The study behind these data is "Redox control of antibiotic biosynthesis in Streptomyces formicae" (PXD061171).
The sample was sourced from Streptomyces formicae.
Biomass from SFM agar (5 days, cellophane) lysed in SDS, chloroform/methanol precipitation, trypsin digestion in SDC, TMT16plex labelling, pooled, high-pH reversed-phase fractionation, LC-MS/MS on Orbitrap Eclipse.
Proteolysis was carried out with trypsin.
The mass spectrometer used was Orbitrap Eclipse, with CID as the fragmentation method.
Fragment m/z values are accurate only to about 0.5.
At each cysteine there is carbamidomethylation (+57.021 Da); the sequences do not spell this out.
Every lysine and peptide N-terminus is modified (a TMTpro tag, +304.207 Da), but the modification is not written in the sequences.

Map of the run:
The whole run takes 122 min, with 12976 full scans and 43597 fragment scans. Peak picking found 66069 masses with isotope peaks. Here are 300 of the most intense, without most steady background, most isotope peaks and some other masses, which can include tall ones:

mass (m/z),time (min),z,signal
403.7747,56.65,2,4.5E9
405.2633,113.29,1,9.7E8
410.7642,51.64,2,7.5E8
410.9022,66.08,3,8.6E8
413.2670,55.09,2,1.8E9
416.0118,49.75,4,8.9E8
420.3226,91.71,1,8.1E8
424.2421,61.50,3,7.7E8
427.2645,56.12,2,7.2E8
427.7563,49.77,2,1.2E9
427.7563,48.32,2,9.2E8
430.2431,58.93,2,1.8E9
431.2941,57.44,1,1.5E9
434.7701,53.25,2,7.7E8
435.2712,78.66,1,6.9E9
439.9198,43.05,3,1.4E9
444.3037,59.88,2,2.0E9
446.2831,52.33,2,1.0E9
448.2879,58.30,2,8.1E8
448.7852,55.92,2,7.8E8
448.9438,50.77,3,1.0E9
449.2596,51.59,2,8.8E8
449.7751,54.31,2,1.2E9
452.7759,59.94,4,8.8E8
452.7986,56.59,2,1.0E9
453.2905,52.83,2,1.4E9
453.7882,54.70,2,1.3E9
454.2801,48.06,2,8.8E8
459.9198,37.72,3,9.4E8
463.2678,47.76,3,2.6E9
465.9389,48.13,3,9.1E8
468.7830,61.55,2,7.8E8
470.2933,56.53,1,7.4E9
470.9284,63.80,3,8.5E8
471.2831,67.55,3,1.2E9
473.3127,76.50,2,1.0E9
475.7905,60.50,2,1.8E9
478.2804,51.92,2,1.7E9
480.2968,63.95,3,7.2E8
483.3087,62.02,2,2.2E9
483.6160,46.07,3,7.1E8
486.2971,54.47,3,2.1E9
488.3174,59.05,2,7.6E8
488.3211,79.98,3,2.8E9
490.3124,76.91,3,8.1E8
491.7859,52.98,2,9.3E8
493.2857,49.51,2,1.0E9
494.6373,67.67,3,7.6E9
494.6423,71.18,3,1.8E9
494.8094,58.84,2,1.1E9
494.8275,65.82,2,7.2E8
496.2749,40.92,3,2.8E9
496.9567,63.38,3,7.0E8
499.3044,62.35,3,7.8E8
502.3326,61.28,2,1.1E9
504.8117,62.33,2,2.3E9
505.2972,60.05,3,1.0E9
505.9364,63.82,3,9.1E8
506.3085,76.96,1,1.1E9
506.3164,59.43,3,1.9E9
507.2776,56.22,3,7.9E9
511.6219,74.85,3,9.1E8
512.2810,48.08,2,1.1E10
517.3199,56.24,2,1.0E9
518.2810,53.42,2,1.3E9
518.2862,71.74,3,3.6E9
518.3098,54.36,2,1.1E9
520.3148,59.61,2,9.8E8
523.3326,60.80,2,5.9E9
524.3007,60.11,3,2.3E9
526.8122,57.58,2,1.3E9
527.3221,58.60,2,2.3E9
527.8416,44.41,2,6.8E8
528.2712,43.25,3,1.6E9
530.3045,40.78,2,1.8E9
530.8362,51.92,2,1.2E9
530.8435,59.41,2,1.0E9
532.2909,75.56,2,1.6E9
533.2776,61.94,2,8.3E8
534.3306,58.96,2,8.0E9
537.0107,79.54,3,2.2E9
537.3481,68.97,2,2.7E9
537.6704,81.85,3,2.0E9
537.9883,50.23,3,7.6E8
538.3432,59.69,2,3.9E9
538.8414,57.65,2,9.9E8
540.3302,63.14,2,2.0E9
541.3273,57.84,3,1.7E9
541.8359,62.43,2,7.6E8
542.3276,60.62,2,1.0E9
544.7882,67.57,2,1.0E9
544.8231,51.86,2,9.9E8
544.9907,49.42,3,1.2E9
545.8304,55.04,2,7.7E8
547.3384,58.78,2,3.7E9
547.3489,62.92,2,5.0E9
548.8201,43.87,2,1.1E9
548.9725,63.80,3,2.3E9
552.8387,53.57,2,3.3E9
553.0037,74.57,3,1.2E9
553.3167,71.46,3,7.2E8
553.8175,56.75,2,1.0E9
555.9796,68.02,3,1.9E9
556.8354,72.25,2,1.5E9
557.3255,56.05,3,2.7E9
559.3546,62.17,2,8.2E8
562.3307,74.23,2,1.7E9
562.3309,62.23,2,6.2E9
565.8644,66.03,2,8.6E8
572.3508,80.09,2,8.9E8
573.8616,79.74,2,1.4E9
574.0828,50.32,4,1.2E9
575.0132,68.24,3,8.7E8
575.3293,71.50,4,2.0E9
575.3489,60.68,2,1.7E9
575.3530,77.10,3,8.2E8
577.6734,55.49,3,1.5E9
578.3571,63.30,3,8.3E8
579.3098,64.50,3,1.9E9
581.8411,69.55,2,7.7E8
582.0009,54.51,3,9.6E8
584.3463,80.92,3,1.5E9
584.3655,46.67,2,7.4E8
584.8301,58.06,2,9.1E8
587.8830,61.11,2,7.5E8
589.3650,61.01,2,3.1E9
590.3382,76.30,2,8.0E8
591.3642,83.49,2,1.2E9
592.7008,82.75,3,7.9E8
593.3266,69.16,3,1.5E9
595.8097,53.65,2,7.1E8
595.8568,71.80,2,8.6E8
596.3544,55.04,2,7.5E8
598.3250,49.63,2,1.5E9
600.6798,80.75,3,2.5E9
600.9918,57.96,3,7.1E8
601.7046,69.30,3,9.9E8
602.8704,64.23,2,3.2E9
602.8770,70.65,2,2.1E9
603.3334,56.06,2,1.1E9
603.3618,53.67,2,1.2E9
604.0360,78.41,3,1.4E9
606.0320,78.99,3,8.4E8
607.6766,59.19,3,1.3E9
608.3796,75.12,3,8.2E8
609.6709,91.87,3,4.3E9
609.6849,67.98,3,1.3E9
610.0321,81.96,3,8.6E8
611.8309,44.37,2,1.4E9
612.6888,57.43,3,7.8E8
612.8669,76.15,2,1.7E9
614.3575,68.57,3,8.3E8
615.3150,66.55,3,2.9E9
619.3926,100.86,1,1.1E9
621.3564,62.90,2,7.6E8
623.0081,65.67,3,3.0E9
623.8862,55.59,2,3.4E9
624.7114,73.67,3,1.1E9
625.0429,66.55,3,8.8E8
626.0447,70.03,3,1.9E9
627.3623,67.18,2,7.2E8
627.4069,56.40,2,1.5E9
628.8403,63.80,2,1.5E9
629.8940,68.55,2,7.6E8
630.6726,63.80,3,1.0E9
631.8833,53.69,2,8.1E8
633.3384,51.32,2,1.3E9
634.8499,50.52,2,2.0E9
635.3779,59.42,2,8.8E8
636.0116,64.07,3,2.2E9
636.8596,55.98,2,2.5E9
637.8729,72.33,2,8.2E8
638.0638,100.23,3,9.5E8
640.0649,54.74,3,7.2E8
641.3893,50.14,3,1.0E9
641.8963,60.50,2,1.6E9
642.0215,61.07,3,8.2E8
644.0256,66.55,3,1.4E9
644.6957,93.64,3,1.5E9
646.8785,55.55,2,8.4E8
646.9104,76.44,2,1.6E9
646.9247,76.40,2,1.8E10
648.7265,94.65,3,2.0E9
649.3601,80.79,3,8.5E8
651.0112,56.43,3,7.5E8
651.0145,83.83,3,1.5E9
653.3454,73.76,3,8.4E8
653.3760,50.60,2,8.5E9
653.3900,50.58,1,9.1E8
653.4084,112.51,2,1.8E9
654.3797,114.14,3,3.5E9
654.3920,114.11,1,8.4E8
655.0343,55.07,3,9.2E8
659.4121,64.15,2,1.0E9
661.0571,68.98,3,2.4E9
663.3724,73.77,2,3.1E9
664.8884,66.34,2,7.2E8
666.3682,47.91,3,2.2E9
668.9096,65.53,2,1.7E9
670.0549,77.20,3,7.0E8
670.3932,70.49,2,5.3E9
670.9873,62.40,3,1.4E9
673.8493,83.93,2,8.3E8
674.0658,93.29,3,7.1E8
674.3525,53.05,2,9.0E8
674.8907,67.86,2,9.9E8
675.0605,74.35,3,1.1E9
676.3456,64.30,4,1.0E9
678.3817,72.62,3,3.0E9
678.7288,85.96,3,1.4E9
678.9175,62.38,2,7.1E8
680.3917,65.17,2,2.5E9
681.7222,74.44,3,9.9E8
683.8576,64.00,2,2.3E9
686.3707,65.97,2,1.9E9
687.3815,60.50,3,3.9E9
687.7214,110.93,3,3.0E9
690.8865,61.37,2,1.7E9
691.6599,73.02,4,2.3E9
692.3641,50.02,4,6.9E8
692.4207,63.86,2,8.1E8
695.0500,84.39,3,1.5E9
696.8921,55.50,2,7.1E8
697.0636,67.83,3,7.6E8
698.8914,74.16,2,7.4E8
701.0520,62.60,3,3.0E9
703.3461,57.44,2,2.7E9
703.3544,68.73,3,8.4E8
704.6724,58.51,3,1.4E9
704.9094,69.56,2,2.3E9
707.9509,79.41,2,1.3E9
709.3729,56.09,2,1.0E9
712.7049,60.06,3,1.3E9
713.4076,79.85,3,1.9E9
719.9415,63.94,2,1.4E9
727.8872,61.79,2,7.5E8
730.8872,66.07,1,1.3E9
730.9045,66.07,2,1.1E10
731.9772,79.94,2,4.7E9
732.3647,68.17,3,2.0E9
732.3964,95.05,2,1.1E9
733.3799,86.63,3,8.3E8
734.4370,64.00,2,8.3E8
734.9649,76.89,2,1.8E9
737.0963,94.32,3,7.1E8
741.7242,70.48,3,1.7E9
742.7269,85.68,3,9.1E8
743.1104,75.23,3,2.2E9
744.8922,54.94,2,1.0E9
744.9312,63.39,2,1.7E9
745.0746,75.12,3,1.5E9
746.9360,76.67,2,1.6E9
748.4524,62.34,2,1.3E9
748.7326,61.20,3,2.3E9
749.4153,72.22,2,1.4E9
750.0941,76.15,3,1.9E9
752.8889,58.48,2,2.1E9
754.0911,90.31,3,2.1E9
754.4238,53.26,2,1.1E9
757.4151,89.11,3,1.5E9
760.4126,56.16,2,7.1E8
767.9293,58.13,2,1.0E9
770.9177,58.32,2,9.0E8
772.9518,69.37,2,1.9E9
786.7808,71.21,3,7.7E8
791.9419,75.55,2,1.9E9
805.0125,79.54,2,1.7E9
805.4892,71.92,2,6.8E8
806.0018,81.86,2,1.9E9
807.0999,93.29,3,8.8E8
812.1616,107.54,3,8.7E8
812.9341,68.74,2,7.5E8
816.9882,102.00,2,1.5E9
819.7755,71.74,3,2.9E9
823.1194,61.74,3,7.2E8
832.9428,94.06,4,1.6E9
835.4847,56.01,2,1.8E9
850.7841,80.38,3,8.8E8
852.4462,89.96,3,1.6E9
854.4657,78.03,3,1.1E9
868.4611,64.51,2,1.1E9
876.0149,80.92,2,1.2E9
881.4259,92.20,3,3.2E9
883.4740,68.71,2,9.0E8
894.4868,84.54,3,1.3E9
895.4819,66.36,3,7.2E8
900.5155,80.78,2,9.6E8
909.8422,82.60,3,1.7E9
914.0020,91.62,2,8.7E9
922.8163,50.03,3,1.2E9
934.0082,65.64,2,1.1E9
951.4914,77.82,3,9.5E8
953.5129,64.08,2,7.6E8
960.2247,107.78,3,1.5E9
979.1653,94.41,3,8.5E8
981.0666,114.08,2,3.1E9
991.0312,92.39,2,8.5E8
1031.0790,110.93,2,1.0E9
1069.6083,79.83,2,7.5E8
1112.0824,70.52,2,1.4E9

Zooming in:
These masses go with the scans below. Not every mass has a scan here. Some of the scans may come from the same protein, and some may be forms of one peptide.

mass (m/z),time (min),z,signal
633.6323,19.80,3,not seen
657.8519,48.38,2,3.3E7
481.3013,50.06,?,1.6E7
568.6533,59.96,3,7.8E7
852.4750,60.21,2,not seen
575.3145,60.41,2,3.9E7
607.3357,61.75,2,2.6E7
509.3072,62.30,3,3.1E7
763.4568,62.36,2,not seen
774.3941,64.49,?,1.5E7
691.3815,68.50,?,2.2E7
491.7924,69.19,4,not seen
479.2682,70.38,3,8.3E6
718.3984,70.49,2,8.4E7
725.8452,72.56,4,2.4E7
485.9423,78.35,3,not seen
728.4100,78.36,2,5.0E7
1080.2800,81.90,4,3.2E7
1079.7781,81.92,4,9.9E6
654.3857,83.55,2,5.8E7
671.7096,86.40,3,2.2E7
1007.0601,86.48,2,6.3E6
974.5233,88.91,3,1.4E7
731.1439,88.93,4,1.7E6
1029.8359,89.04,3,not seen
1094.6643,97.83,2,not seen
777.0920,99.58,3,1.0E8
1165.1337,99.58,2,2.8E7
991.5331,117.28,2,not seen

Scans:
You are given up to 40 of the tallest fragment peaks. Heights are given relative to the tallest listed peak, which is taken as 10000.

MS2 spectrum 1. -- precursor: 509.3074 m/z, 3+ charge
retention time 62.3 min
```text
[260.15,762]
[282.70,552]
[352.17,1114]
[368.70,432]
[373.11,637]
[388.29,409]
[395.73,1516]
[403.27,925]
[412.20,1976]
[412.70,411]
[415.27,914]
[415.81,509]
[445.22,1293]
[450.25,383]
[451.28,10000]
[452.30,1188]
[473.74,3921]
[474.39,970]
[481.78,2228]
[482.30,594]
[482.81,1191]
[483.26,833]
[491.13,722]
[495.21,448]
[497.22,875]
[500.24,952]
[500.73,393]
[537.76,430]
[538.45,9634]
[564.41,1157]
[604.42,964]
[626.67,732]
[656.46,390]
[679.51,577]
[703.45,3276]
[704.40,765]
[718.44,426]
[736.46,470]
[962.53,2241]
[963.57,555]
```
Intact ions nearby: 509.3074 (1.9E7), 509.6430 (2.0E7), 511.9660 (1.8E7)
Best hit: AEVVSGDLK
Confidence in the match: secure, 99%
Matched peaks:
282.70 y(2)++
352.17 b(4)++
368.70 y(4)++
395.73 b(5)++
403.27 y(5)-H2O++
412.20 y(5)++
415.27 b(6)-H2O++
451.28 y(1)
452.30 y(1) iso1
481.78 b(7)++
538.45 b(8)++
564.41 y(2)
604.42 b(3)
679.51 y(3)
703.45 b(4)
704.40 b(4) iso1
718.44 y(4)-H2O
736.46 y(4)
962.53 b(7)
963.57 b(7) iso1

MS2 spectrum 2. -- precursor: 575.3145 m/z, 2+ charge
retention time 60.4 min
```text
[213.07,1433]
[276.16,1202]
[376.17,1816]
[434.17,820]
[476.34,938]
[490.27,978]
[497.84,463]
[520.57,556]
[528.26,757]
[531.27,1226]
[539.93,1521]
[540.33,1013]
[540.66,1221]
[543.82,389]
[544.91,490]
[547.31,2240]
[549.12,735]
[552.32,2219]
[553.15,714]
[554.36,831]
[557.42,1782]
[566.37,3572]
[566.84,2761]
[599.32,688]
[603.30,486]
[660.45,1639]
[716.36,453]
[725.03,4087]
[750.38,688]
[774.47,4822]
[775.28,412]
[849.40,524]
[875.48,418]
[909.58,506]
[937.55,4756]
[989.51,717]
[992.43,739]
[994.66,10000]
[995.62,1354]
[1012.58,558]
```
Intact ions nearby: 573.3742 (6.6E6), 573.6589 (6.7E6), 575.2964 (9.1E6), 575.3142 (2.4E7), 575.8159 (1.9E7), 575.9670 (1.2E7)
Best hit: EILNYGH
Confidence in the match: secure, 99%
Matched peaks:
213.07 y(2)
376.17 y(3)
434.17 b(1)
490.27 y(4)
547.31 b(2)
566.37 precursor-H2O++
603.30 y(5)
660.45 b(3)
716.36 y(6)
774.47 b(4)
775.28 b(4) iso1
909.58 a(5)
937.55 b(5)
994.66 b(6)
995.62 b(6) iso1

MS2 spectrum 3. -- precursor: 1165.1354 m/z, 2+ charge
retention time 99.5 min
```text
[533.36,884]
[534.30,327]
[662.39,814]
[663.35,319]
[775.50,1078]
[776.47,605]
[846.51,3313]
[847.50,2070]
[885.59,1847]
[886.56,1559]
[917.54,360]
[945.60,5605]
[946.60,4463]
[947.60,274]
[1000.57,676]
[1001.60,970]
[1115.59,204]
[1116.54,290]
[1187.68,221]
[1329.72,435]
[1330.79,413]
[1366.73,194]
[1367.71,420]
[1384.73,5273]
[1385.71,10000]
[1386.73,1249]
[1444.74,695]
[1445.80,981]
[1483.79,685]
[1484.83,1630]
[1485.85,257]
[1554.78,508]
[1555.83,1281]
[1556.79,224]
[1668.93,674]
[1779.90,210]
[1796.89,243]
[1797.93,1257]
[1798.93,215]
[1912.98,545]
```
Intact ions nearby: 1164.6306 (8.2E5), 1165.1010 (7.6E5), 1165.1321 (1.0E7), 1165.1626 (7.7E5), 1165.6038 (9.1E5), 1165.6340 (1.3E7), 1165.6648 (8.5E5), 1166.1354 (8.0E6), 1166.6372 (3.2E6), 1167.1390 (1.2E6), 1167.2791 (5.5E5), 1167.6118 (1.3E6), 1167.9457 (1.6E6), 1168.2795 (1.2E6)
Best hit: LDELAVPTADDGLAGLLADR
Confidence in the match: probable, 90%
Matched peaks:
533.36 b(2)
534.30 b(2) iso1
662.39 b(3)
663.35 b(3) iso1
775.50 b(4)
776.47 b(4) iso1
846.51 b(5)
847.50 b(5) iso1
885.59 y(9)
917.54 a(6)
945.60 b(6)
1000.57 y(10)
1329.72 b(10)
1330.79 b(10) iso1
1366.73 y(14)-H2O
1367.71 y(14)-NH3
1384.73 y(14)
1444.74 b(11)
1554.78 y(16)
1668.93 b(14)-NH3
1779.90 y(18)-NH3
1796.89 y(18)

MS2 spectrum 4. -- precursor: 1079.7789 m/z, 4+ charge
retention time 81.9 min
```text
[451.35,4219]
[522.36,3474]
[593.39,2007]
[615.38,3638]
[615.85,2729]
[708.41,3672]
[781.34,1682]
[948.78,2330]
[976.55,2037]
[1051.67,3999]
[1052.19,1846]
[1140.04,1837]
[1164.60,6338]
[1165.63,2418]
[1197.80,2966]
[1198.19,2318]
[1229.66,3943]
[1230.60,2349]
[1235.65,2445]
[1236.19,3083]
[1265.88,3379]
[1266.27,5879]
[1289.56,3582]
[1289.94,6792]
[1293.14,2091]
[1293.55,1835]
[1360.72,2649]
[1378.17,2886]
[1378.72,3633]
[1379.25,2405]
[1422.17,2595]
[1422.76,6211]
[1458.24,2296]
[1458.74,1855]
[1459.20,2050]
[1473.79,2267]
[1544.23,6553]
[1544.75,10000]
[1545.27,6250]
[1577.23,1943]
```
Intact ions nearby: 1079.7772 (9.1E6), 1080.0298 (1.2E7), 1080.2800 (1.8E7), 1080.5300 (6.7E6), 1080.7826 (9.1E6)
Best hit: TPATDWTSPVLGDDGGYKDGLCGDPCTYDAAK
Confidence in the match: probable, 90%
Matched peaks:
451.35 y(1)
522.36 y(2)
593.39 y(3)
615.38 y(8)++
708.41 y(4)
781.34 y(11)++
948.78 y(21)+++
976.55 b(6)
1051.67 y(24)+++
1140.04 y(15)++
1164.60 b(8)
1165.63 b(8) iso1
1229.66 y(8)
1230.60 y(8) iso1
1235.65 b(18)++
1293.14 b(19)++
1360.72 b(10)
1378.17 b(21)++
1422.17 y(21)++
1458.24 b(22)++
1473.79 b(11)
1544.23 b(24)++
1577.23 y(24)++

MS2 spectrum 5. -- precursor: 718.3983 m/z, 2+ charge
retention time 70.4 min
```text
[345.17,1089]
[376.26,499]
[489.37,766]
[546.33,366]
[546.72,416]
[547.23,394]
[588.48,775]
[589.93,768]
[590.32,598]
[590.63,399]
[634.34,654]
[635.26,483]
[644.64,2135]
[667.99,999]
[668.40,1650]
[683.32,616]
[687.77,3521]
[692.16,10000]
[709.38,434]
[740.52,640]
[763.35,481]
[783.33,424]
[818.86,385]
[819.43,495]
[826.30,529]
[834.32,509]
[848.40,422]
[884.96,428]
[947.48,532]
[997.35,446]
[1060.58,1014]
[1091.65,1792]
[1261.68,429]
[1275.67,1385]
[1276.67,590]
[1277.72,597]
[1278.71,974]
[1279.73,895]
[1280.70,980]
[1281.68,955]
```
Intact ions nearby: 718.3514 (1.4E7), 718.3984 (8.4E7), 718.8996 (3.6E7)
Best hit: ALVEAGMDVAR
Confidence in the match: probable, 90%
Matched peaks:
345.17 y(3)
376.26 b(1)
489.37 b(2)
588.48 b(3)
709.38 precursor-H2O++
848.40 y(8)
947.48 y(9)
1060.58 y(10)
1091.65 b(8)
1261.68 b(10)

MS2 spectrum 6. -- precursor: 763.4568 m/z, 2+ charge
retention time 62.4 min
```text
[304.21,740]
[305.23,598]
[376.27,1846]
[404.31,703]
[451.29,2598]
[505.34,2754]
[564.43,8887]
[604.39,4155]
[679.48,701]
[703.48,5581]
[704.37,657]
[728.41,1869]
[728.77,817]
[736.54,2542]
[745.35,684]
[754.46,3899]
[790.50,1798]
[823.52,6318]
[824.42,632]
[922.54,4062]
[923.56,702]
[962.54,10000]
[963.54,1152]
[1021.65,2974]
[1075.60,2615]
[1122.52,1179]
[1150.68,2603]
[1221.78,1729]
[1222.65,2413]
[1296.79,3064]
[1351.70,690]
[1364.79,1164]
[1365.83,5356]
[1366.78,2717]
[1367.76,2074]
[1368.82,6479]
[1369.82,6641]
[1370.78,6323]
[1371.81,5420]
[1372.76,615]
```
The same neutral mass as scan 1, in a different charge state and at about the same time. The peaks in common include that scan's b(3), b(4), b(7), y(1), y(2), y(3) and y(4).
Best hit: AEVVSGDLK
Confidence in the match: secure, 99%
Matched peaks:
376.27 b(1)
451.29 y(1)
505.34 b(2)
564.43 y(2)
604.39 b(3)
679.48 y(3)
703.48 b(4)
704.37 b(4) iso1
736.54 y(4)
754.46 precursor-H2O++
790.50 b(5)
823.52 y(5)
824.42 y(5) iso1
922.54 y(6)
923.56 y(6) iso1
962.54 b(7)
963.54 b(7) iso1
1021.65 y(7)
1075.60 b(8)
1150.68 y(8)

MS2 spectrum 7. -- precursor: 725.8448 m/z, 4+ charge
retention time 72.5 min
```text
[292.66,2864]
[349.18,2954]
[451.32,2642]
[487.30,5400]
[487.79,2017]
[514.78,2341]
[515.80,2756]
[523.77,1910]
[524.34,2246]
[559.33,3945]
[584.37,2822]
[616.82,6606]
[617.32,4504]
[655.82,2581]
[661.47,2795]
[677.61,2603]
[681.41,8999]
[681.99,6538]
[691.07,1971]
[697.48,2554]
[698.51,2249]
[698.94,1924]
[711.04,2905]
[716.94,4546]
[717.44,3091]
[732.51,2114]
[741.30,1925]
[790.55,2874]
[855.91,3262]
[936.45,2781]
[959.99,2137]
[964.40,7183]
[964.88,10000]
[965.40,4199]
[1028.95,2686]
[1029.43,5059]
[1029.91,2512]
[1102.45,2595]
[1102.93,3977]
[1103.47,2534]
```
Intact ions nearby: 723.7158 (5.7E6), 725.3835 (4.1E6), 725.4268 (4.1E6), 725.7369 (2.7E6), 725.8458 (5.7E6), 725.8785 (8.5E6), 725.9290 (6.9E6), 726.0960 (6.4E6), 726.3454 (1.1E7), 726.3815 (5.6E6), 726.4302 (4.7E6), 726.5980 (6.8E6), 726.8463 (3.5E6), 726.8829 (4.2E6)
Best hit: HAALFEGCTEGISESGAFTFHDGR
Confidence in the match: probable, 90%
Matched peaks:
292.66 b(3)++
349.18 b(4)++
487.30 b(6)++
515.80 b(7)++
584.37 b(3)
655.82 y(12)++
697.48 b(4)
711.04 b(10)++
732.51 y(6) or y(14)-NH3++
741.30 y(14)++
855.91 y(16)++
964.88 y(18)++
1029.43 y(19)++
1102.93 y(20)++

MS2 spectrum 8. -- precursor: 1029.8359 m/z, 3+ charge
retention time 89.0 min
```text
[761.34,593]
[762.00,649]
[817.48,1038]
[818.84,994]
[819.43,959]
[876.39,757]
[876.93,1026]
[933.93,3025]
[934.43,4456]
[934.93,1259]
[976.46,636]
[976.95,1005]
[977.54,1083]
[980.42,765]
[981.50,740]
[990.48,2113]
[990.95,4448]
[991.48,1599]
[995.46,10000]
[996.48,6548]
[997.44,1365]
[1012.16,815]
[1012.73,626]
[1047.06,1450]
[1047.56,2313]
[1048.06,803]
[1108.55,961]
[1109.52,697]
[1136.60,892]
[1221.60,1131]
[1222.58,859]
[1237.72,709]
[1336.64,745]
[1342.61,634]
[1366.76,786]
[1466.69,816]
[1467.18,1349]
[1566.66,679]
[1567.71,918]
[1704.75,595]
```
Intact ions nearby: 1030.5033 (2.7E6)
Best hit: LAEAGAYGVTFHDDDLIPFGSSDTER
Confidence in the match: probable, 90%
Matched peaks:
761.34 b(12)++
817.48 b(6)
818.84 b(13)++
876.39 b(14)++
934.43 b(15)++
976.46 y(17)++
980.42 b(7)
990.95 b(16)++
995.46 y(9)
996.48 y(9) iso1
1047.06 b(17)++
1108.55 y(10)
1109.52 y(10) iso1
1136.60 b(9)
1221.60 y(11)
1222.58 y(11) iso1
1237.72 b(10)
1336.64 y(12)
1342.61 b(23)++
1366.76 b(11)-H2O
1566.66 y(14)

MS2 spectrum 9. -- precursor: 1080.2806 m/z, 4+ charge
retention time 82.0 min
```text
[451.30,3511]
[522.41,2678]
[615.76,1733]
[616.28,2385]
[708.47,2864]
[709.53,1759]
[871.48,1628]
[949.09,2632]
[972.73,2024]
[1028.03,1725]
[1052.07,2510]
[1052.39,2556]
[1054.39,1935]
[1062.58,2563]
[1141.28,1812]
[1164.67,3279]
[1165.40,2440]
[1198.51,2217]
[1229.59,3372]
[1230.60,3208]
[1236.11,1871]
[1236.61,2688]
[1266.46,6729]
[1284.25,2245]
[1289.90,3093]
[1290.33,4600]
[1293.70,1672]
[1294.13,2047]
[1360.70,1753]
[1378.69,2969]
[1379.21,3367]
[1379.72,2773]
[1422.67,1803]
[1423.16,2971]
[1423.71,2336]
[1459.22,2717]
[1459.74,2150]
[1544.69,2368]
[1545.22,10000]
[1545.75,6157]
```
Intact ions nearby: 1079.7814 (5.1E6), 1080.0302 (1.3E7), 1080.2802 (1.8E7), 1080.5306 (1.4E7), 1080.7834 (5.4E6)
Best hit: TPATDWTSPVLGDDGGYKDGLCGDPCTYDAAK at M+2
Confidence in the match: probable, 90%
Matched peaks:
451.30 y(1)
522.41 y(2)
708.47 y(4)
871.48 y(5)
1164.67 b(8)
1229.59 y(8)
1230.60 y(8) iso1
1236.11 b(18)++
1284.25 b(19)-H2O++
1360.70 b(10)
1378.69 b(21)++
1544.69 y(11)-NH3 or b(24)++

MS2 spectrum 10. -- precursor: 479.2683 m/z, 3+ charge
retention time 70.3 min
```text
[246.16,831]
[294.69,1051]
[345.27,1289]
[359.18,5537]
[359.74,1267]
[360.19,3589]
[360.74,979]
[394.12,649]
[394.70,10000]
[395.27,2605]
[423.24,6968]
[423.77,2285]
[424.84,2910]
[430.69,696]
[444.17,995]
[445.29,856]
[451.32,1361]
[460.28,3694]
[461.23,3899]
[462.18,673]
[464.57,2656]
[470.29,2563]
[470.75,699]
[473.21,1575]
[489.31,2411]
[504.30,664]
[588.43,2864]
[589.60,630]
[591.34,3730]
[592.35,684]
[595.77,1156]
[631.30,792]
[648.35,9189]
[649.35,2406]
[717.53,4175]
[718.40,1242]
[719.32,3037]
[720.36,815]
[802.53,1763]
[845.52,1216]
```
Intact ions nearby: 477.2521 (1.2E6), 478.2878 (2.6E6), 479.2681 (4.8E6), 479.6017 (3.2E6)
The same neutral mass as scan 5, in a different charge state and at about the same time. The peaks in common include that scan's b(2), b(3) and y(3).
Best hit: ALVEAGMDVAR
Confidence in the match: secure, 99%
Matched peaks:
246.16 y(2)
345.27 y(3)
394.70 b(5)++
423.24 b(6)++
424.84 y(8)++
460.28 y(4)
461.23 a(2)
489.31 b(2)
588.43 b(3)
589.60 b(3) iso1
591.34 y(5)
592.35 y(5) iso1
595.77 b(9)++
648.35 y(6)
649.35 y(6) iso1
717.53 b(4)
718.40 b(4) iso1
719.32 y(7)
720.36 y(7) iso1
845.52 b(6)

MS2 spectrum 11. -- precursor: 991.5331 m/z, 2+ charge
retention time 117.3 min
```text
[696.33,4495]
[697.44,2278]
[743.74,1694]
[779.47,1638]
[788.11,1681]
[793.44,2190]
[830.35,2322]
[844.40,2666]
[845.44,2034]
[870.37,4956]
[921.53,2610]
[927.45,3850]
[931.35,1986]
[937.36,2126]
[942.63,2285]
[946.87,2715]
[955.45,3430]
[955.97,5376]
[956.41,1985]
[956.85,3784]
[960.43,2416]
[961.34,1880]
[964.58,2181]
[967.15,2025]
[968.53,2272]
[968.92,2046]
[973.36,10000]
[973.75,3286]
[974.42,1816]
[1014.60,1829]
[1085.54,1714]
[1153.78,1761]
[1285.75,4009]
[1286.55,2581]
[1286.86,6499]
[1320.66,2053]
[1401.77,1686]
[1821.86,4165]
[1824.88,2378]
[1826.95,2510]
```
Best hit: unidentified

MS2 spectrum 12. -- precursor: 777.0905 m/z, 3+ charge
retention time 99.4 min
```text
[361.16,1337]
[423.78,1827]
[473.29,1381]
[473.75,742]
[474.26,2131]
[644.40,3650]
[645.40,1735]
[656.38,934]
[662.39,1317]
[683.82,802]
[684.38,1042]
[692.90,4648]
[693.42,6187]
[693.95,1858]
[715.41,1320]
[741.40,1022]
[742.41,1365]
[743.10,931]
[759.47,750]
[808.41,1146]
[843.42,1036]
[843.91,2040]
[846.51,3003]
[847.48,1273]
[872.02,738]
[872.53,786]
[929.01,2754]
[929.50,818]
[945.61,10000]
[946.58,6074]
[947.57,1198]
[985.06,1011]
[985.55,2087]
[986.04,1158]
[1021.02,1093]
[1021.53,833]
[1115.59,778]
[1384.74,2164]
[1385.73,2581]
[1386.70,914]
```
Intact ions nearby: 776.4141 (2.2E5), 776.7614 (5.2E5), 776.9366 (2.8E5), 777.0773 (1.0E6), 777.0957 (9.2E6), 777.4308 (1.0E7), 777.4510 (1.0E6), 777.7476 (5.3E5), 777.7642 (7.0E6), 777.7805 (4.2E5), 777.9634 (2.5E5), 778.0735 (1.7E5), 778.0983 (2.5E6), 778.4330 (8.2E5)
The same neutral mass as scan 3, in a different charge state and at about the same time. Shared peaks include that scan's b(3), b(5), b(6) and y(14).
Best hit: LDELAVPTADDGLAGLLADR
Confidence in the match: probable, 90%
Matched peaks:
361.16 y(3)
423.78 b(5)++
473.29 b(6)++
474.26 y(4)
644.40 y(6)
645.40 y(6) iso1
656.38 b(10)-H2O++
662.39 b(3)
683.82 y(14)-H2O++
692.90 y(14)++
715.41 y(7)
742.41 y(15)++ or b(12)-H2O++
808.41 b(13)++
843.91 b(14)++
846.51 b(5)
847.48 b(5) iso1
872.02 b(15)++
945.61 b(6)
946.58 b(6) iso1
985.06 b(17)++
1021.02 b(18)++
1115.59 y(11)
1384.74 y(14)

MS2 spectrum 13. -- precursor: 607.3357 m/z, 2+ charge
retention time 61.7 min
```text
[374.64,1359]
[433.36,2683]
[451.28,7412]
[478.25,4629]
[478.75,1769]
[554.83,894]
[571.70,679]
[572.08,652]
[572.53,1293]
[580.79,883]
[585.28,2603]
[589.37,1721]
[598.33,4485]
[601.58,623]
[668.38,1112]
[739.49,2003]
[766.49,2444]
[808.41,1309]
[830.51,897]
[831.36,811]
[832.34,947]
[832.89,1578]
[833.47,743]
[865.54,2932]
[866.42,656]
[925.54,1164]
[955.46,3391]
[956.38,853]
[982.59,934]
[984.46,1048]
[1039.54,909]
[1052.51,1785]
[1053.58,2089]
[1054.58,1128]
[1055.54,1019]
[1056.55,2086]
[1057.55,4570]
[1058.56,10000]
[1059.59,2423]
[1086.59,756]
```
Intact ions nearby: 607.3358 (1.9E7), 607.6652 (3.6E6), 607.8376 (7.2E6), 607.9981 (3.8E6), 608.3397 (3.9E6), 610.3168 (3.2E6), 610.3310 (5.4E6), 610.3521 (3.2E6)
Best hit: TYVAWGGR
Confidence in the match: probable, 90%
Matched peaks:
598.33 precursor-H2O++
668.38 b(3)
739.49 b(4)
808.41 y(7)
925.54 b(5)
982.59 b(6)
1039.54 b(7)

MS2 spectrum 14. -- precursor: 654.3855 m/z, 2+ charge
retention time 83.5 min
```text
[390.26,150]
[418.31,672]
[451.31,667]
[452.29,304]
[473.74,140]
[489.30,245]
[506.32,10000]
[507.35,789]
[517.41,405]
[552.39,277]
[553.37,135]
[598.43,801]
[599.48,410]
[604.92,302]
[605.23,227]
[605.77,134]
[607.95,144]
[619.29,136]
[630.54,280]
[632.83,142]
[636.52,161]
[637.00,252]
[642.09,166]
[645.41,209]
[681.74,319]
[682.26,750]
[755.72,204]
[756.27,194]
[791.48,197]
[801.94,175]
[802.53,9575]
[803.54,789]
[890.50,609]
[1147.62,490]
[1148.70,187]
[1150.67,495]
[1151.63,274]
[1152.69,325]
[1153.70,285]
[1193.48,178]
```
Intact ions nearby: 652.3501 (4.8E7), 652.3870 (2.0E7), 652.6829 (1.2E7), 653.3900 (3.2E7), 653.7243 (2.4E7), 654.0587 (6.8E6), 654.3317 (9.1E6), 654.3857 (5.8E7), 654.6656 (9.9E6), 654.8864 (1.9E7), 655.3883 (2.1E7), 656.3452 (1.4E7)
Best hit: IVIGDPFSR
Confidence in the match: probable, 95%
Matched peaks:
418.31 b(1)
506.32 y(4)
507.35 y(4) iso1
517.41 b(2)
630.54 b(3)
645.41 precursor-H2O++
802.53 b(5)
803.54 b(5) iso1
890.50 y(8)

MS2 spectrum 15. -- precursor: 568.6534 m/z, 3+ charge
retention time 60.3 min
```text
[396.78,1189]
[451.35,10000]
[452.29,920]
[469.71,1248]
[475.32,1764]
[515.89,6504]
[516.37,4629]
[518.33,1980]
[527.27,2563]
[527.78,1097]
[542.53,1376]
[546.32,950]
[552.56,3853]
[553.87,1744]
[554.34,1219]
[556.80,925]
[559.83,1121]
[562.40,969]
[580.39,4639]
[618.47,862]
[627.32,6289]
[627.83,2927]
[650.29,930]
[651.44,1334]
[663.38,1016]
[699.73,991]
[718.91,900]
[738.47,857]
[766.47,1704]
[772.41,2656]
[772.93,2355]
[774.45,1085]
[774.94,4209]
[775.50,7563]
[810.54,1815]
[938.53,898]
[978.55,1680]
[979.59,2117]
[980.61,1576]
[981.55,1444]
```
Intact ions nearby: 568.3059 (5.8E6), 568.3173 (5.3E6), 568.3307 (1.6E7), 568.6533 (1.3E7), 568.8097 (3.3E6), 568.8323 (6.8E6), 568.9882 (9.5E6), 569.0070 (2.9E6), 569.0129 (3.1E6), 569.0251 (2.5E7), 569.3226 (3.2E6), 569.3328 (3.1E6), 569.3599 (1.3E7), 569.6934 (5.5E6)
Best hit: AVSTFQDAEK
Confidence in the match: secure, 99%
Matched peaks:
396.78 b(5)-H2O++
451.35 y(1)
452.29 y(1) iso1
469.71 b(6)++
475.32 b(2)
518.33 b(7)-H2O++
527.27 b(7)++
553.87 b(8)-H2O++
562.40 b(3)
580.39 y(2)
618.47 b(9)-H2O++
627.32 b(9)++
651.44 y(3)
663.38 b(4)
766.47 y(4)
810.54 b(5)
938.53 b(6)

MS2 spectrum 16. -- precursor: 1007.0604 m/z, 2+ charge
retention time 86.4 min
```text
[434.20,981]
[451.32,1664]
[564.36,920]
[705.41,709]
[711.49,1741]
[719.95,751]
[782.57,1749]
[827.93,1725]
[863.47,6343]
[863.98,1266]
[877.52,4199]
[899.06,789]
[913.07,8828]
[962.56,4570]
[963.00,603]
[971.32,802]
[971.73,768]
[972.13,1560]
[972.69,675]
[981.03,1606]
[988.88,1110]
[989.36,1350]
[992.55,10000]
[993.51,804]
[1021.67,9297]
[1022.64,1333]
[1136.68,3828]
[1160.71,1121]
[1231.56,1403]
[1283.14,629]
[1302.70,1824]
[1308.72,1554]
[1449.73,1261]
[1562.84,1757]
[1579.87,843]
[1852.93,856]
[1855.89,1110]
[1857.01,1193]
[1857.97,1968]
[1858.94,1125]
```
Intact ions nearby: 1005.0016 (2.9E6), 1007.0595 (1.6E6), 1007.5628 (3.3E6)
Best hit: ETGLGDDPAAAFLK
Confidence in the match: secure, 99%
Matched peaks:
434.20 b(1)
451.32 y(1)
564.36 a(3) or y(2)
705.41 b(4)
711.49 y(3)
782.57 y(4)
877.52 b(6)
992.55 b(7)
993.51 b(7) iso1
1021.67 y(7)
1022.64 y(7) iso1
1136.68 y(8)
1160.71 b(9)
1231.56 b(10)
1302.70 b(11)
1308.72 y(10)
1449.73 b(12)
1562.84 b(13)
1579.87 y(13)

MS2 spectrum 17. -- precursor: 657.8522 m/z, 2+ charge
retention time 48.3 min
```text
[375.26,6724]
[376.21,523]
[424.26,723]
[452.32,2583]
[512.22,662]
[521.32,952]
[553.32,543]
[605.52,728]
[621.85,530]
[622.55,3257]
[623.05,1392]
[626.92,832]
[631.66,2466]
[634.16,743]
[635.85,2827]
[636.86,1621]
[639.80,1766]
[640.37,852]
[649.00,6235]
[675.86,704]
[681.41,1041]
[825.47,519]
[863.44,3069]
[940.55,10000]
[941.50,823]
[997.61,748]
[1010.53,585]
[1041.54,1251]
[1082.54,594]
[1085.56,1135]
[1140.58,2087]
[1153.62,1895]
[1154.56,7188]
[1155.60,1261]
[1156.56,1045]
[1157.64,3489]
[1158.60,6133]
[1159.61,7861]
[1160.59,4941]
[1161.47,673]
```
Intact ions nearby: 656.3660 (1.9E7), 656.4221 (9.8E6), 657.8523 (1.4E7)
Best hit: FTQSGDTVR
Confidence in the match: secure, 99%
Matched peaks:
375.26 y(3)
376.21 y(3) iso1
424.26 a(1)
452.32 b(1)
553.32 b(2)
649.00 precursor-H2O++
681.41 b(3)
825.47 b(5)
863.44 y(8)
940.55 b(6)
941.50 b(6) iso1
1041.54 b(7)
1140.58 b(8)

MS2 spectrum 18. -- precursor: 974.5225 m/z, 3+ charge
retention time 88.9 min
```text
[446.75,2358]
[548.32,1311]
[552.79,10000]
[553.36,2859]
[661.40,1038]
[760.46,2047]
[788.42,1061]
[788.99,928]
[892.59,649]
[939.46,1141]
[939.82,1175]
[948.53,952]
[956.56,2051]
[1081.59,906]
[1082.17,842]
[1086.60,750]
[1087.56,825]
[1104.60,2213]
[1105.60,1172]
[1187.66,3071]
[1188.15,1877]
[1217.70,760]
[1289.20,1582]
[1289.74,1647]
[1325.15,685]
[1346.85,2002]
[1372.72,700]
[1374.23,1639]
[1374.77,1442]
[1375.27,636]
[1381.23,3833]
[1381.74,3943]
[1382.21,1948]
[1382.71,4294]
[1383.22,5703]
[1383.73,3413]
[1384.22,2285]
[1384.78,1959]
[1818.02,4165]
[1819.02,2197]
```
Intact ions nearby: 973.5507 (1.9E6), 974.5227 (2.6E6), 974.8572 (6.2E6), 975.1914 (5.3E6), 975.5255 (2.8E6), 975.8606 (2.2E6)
Best hit: GADLVGTSLVETGVVDPDRYVEAVR
Confidence in the match: probable, 90%
Matched peaks:
446.75 y(7)++
548.32 b(3)
552.79 y(9)++
661.40 b(4)
760.46 b(5)
788.42 y(14)++
892.59 y(7)
1081.59 y(20)++
1086.60 y(9)-H2O
1087.56 y(9)-NH3
1104.60 y(9)
1105.60 y(9) iso1
1187.66 y(22)++
1217.70 b(10)
1289.20 b(22)++
1325.15 b(23)++
1346.85 b(11)
1374.23 b(24)++
1818.02 b(16)
1819.02 b(16) iso1

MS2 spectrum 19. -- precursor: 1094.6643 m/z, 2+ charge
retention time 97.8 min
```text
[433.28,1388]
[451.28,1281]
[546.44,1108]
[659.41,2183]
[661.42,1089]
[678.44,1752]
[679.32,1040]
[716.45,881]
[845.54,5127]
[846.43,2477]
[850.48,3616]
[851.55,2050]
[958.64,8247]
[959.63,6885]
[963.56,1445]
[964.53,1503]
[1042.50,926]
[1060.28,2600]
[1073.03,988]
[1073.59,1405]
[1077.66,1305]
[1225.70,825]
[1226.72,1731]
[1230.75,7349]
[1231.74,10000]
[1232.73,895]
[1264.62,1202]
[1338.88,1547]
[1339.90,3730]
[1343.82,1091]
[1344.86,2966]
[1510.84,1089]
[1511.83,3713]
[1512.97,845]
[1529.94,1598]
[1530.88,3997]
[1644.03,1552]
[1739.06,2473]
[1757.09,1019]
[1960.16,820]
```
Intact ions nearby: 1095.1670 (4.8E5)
Best hit: QLLGELPGLIGDQVK
Confidence in the match: secure, 99%
Matched peaks:
433.28 b(1)
451.28 y(1)
546.44 b(2)
659.41 b(3)
661.42 y(3)-NH3
678.44 y(3)
716.45 b(4)
845.54 b(5)
846.43 b(5) iso1
850.48 y(5)
851.55 y(5) iso1
958.64 b(6)
963.56 y(6)
1225.70 b(9)
1230.75 y(9)
1338.88 b(10)
1343.82 y(10)
1510.84 b(12)
1529.94 y(12)
1739.06 y(14)-NH3

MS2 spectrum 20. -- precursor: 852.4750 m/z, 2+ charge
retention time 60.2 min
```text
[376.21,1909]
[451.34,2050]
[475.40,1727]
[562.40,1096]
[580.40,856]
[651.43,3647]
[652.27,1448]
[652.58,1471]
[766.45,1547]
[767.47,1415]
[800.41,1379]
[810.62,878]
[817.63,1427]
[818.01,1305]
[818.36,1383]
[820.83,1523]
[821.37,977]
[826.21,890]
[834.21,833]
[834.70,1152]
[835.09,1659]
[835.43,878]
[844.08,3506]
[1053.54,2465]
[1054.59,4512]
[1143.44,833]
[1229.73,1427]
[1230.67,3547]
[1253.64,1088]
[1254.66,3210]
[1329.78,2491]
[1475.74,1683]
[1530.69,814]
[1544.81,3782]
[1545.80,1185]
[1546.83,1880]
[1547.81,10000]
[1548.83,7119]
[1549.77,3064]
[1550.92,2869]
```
The same neutral mass as scan 15, at another charge and at about the same time. Shared peaks include that scan's b(2), b(3), b(5), y(1), y(2), y(3) and y(4).
Best hit: AVSTFQDAEK
Confidence in the match: secure, 99%
Matched peaks:
376.21 b(1)
451.34 y(1)
475.40 b(2)
562.40 b(3)
580.40 y(2)
651.43 y(3)
652.27 y(3) iso1
766.45 y(4)
810.62 b(5)
1053.54 b(7)
1229.73 y(8)
1253.64 b(9)

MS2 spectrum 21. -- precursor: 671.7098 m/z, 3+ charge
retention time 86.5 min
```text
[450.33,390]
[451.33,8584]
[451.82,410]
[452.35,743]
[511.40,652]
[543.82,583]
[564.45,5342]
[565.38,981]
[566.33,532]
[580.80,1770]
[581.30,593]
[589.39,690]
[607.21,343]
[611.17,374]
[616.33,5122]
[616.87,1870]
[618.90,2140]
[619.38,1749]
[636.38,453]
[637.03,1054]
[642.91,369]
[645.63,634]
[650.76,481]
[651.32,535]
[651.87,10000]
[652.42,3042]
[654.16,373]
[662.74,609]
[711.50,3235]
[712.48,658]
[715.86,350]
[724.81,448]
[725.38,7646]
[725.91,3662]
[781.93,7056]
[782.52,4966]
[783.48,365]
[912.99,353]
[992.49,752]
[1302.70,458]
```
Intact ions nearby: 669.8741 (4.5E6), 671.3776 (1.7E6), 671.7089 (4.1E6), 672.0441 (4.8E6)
The same neutral mass as scan 16, in a different charge state and at about the same time. The peaks in common include that scan's b(7), b(11), y(1), y(3) and y(4).
Best hit: ETGLGDDPAAAFLK
Confidence in the match: probable, 90%
Matched peaks:
451.33 y(1)
511.40 y(7)++
564.45 y(2)
565.38 y(2) iso1
580.80 b(9)++
616.33 b(10)++
642.91 b(11)-H2O++
651.87 b(11)++
711.50 y(3)
712.48 y(3) iso1
725.38 b(12)++
781.93 b(13)++
782.52 y(4)
783.48 y(4) iso1
992.49 b(7)
1302.70 b(11)

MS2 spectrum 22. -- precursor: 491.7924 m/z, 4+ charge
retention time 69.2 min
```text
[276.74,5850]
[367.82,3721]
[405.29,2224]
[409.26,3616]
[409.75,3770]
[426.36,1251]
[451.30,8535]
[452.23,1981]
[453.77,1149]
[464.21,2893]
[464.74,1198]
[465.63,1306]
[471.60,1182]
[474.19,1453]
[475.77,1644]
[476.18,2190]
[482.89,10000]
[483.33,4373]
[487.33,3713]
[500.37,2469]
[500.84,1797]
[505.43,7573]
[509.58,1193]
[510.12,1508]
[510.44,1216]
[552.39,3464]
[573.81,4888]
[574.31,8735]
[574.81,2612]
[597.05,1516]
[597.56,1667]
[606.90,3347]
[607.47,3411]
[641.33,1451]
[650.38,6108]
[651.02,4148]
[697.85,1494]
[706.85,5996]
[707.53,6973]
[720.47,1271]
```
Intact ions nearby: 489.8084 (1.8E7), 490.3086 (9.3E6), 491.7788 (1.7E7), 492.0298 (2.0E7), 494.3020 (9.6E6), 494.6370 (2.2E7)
Best hit: unassigned

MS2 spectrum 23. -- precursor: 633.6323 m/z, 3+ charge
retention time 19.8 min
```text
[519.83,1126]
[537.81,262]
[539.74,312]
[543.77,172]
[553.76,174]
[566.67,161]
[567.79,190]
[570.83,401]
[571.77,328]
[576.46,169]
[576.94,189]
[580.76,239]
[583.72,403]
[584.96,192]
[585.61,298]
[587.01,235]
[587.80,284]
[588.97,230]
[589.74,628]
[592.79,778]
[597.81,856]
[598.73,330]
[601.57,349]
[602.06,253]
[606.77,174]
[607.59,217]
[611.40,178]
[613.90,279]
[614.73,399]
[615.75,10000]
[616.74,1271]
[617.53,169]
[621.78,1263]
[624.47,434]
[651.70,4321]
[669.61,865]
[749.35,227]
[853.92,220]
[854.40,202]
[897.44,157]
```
Best hit: none found

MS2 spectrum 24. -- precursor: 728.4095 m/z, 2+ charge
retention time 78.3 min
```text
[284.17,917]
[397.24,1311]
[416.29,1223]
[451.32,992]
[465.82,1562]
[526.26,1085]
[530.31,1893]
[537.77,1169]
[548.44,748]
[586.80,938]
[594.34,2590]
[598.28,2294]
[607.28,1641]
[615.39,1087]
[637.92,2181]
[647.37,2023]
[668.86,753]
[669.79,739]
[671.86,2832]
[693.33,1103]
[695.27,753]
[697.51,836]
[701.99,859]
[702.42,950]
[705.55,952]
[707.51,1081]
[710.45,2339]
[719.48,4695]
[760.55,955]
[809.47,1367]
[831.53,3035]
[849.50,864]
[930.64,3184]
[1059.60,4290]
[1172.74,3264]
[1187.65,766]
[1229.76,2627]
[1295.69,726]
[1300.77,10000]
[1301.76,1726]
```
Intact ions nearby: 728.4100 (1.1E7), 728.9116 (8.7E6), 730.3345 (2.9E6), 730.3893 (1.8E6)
Best hit: NIDLAVELGAH
Confidence in the match: secure, 99%
Matched peaks:
284.17 y(3)
397.24 y(4)
526.26 y(5)
607.28 y(6)-H2O
647.37 b(3)
719.48 precursor-H2O++
760.55 b(4)
809.47 y(8)
831.53 b(5)
930.64 b(6)
1059.60 b(7)
1172.74 b(8)
1229.76 b(9)
1300.77 b(10)
1301.76 b(10) iso1

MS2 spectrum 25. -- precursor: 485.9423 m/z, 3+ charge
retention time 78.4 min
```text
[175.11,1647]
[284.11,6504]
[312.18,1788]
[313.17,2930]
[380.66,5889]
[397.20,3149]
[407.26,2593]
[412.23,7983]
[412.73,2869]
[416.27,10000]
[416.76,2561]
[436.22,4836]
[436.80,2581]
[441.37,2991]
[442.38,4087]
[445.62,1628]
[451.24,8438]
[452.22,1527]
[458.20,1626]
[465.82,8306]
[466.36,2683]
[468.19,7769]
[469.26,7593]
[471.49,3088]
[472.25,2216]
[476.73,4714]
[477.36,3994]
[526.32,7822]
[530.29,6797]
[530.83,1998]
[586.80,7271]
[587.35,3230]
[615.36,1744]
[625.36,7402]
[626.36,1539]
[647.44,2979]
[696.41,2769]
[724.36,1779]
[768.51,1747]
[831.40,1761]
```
Same neutral mass as scan 24, in a different charge state and at about the same time. Recurring here: that scan's b(3), b(5), y(3), y(4) and y(5).
Best hit: NIDLAVELGAH
Confidence in the match: secure, 99%
Matched peaks:
284.11 y(3)
313.17 y(6)++
397.20 y(4)
407.26 b(5)-H2O++
416.27 b(5)++
465.82 b(6)++
526.32 y(5)
530.29 b(7)++
586.80 b(8)++
615.36 b(9)++
625.36 y(6)
626.36 y(6) iso1
647.44 b(3)
696.41 y(7)
831.40 b(5)

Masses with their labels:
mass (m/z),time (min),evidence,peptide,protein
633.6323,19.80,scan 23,unknown,-
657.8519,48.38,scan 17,FTQSGDTVR,Pyruvate kinase (A0A291Q5B4)
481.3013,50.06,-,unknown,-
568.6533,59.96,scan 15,AVSTFQDAEK,"Oligopeptide ABC transporter, periplasmic oligopeptide-binding protein OppA (A0A291QF59)"
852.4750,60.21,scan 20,AVSTFQDAEK,"Oligopeptide ABC transporter, periplasmic oligopeptide-binding protein OppA (A0A291QF59)"
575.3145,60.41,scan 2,EILNYGH,aroB
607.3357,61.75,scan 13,TYVAWGGR,xylA
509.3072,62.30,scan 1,AEVVSGDLK,aroB
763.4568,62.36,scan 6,AEVVSGDLK,aroB
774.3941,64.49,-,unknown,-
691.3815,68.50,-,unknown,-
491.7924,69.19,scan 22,unknown,-
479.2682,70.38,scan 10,ALVEAGMDVAR,Pyruvate kinase (A0A291Q5B4)
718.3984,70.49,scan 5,ALVEAGMDVAR,Pyruvate kinase (A0A291Q5B4)
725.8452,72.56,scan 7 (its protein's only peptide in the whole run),HAALFEGCTEGISESGAFTFHDGR,Peptidase (A0A291QJU0) (rests on one peptide)
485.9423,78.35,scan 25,NIDLAVELGAH,xylA
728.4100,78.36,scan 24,NIDLAVELGAH,xylA
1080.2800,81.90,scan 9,TPATDWTSPVLGDDGGYKDGLCGDPCTYDAAK at M+2,"Oligopeptide ABC transporter, periplasmic oligopeptide-binding protein OppA (A0A291QF59)"
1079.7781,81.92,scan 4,TPATDWTSPVLGDDGGYKDGLCGDPCTYDAAK,"Oligopeptide ABC transporter, periplasmic oligopeptide-binding protein OppA (A0A291QF59)"
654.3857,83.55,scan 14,IVIGDPFSR,Uncharacterized protein (A0A291QES7)
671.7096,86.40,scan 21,ETGLGDDPAAAFLK,cysteine-S-conjugate beta-lyase (A0A291QNB3)
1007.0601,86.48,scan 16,ETGLGDDPAAAFLK,cysteine-S-conjugate beta-lyase (A0A291QNB3)
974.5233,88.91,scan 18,GADLVGTSLVETGVVDPDRYVEAVR,Uncharacterized protein (A0A291QES7)
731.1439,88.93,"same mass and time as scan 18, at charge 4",GADLVGTSLVETGVVDPDRYVEAVR,Uncharacterized protein (A0A291QES7)
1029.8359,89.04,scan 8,LAEAGAYGVTFHDDDLIPFGSSDTER,xylA
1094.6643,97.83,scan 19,QLLGELPGLIGDQVK,aroB
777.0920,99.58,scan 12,LDELAVPTADDGLAGLLADR,xylA
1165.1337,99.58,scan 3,LDELAVPTADDGLAGLLADR,xylA
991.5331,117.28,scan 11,unknown,-

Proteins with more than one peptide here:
- Scans 1, 2, 6 and 19: 3 peptides of 3-dehydroquinate synthase (aroB, A0A291Q465). These scans cover residues 28-42, 233-241 and 247-253 of its 365 residues.
- Scans 3, 8, 12, 13, 24 and 25: 4 peptides of Xylose isomerase (xylA, A0A291Q1V4). These scans cover residues 43-68, 122-140 and 335-354 of its 388 residues.
- Scans 4, 9, 15 and 20: 2 peptides of Oligopeptide ABC transporter, periplasmic oligopeptide-binding protein OppA (KY5_5224, A0A291QF59). These scans cover residues 337-368 and 491-500 of its 543 residues.
- Scans 5, 10 and 17: 2 peptides of Pyruvate kinase (KY5_1972c, A0A291Q5B4). These scans cover residues 22-32 and 377-385 of its 478 residues.
- Scans 14 and 18: 2 peptides of Uncharacterized protein (KY5_4999, A0A291QES7). These scans cover residues 107-115 and 224-248 of its 367 residues.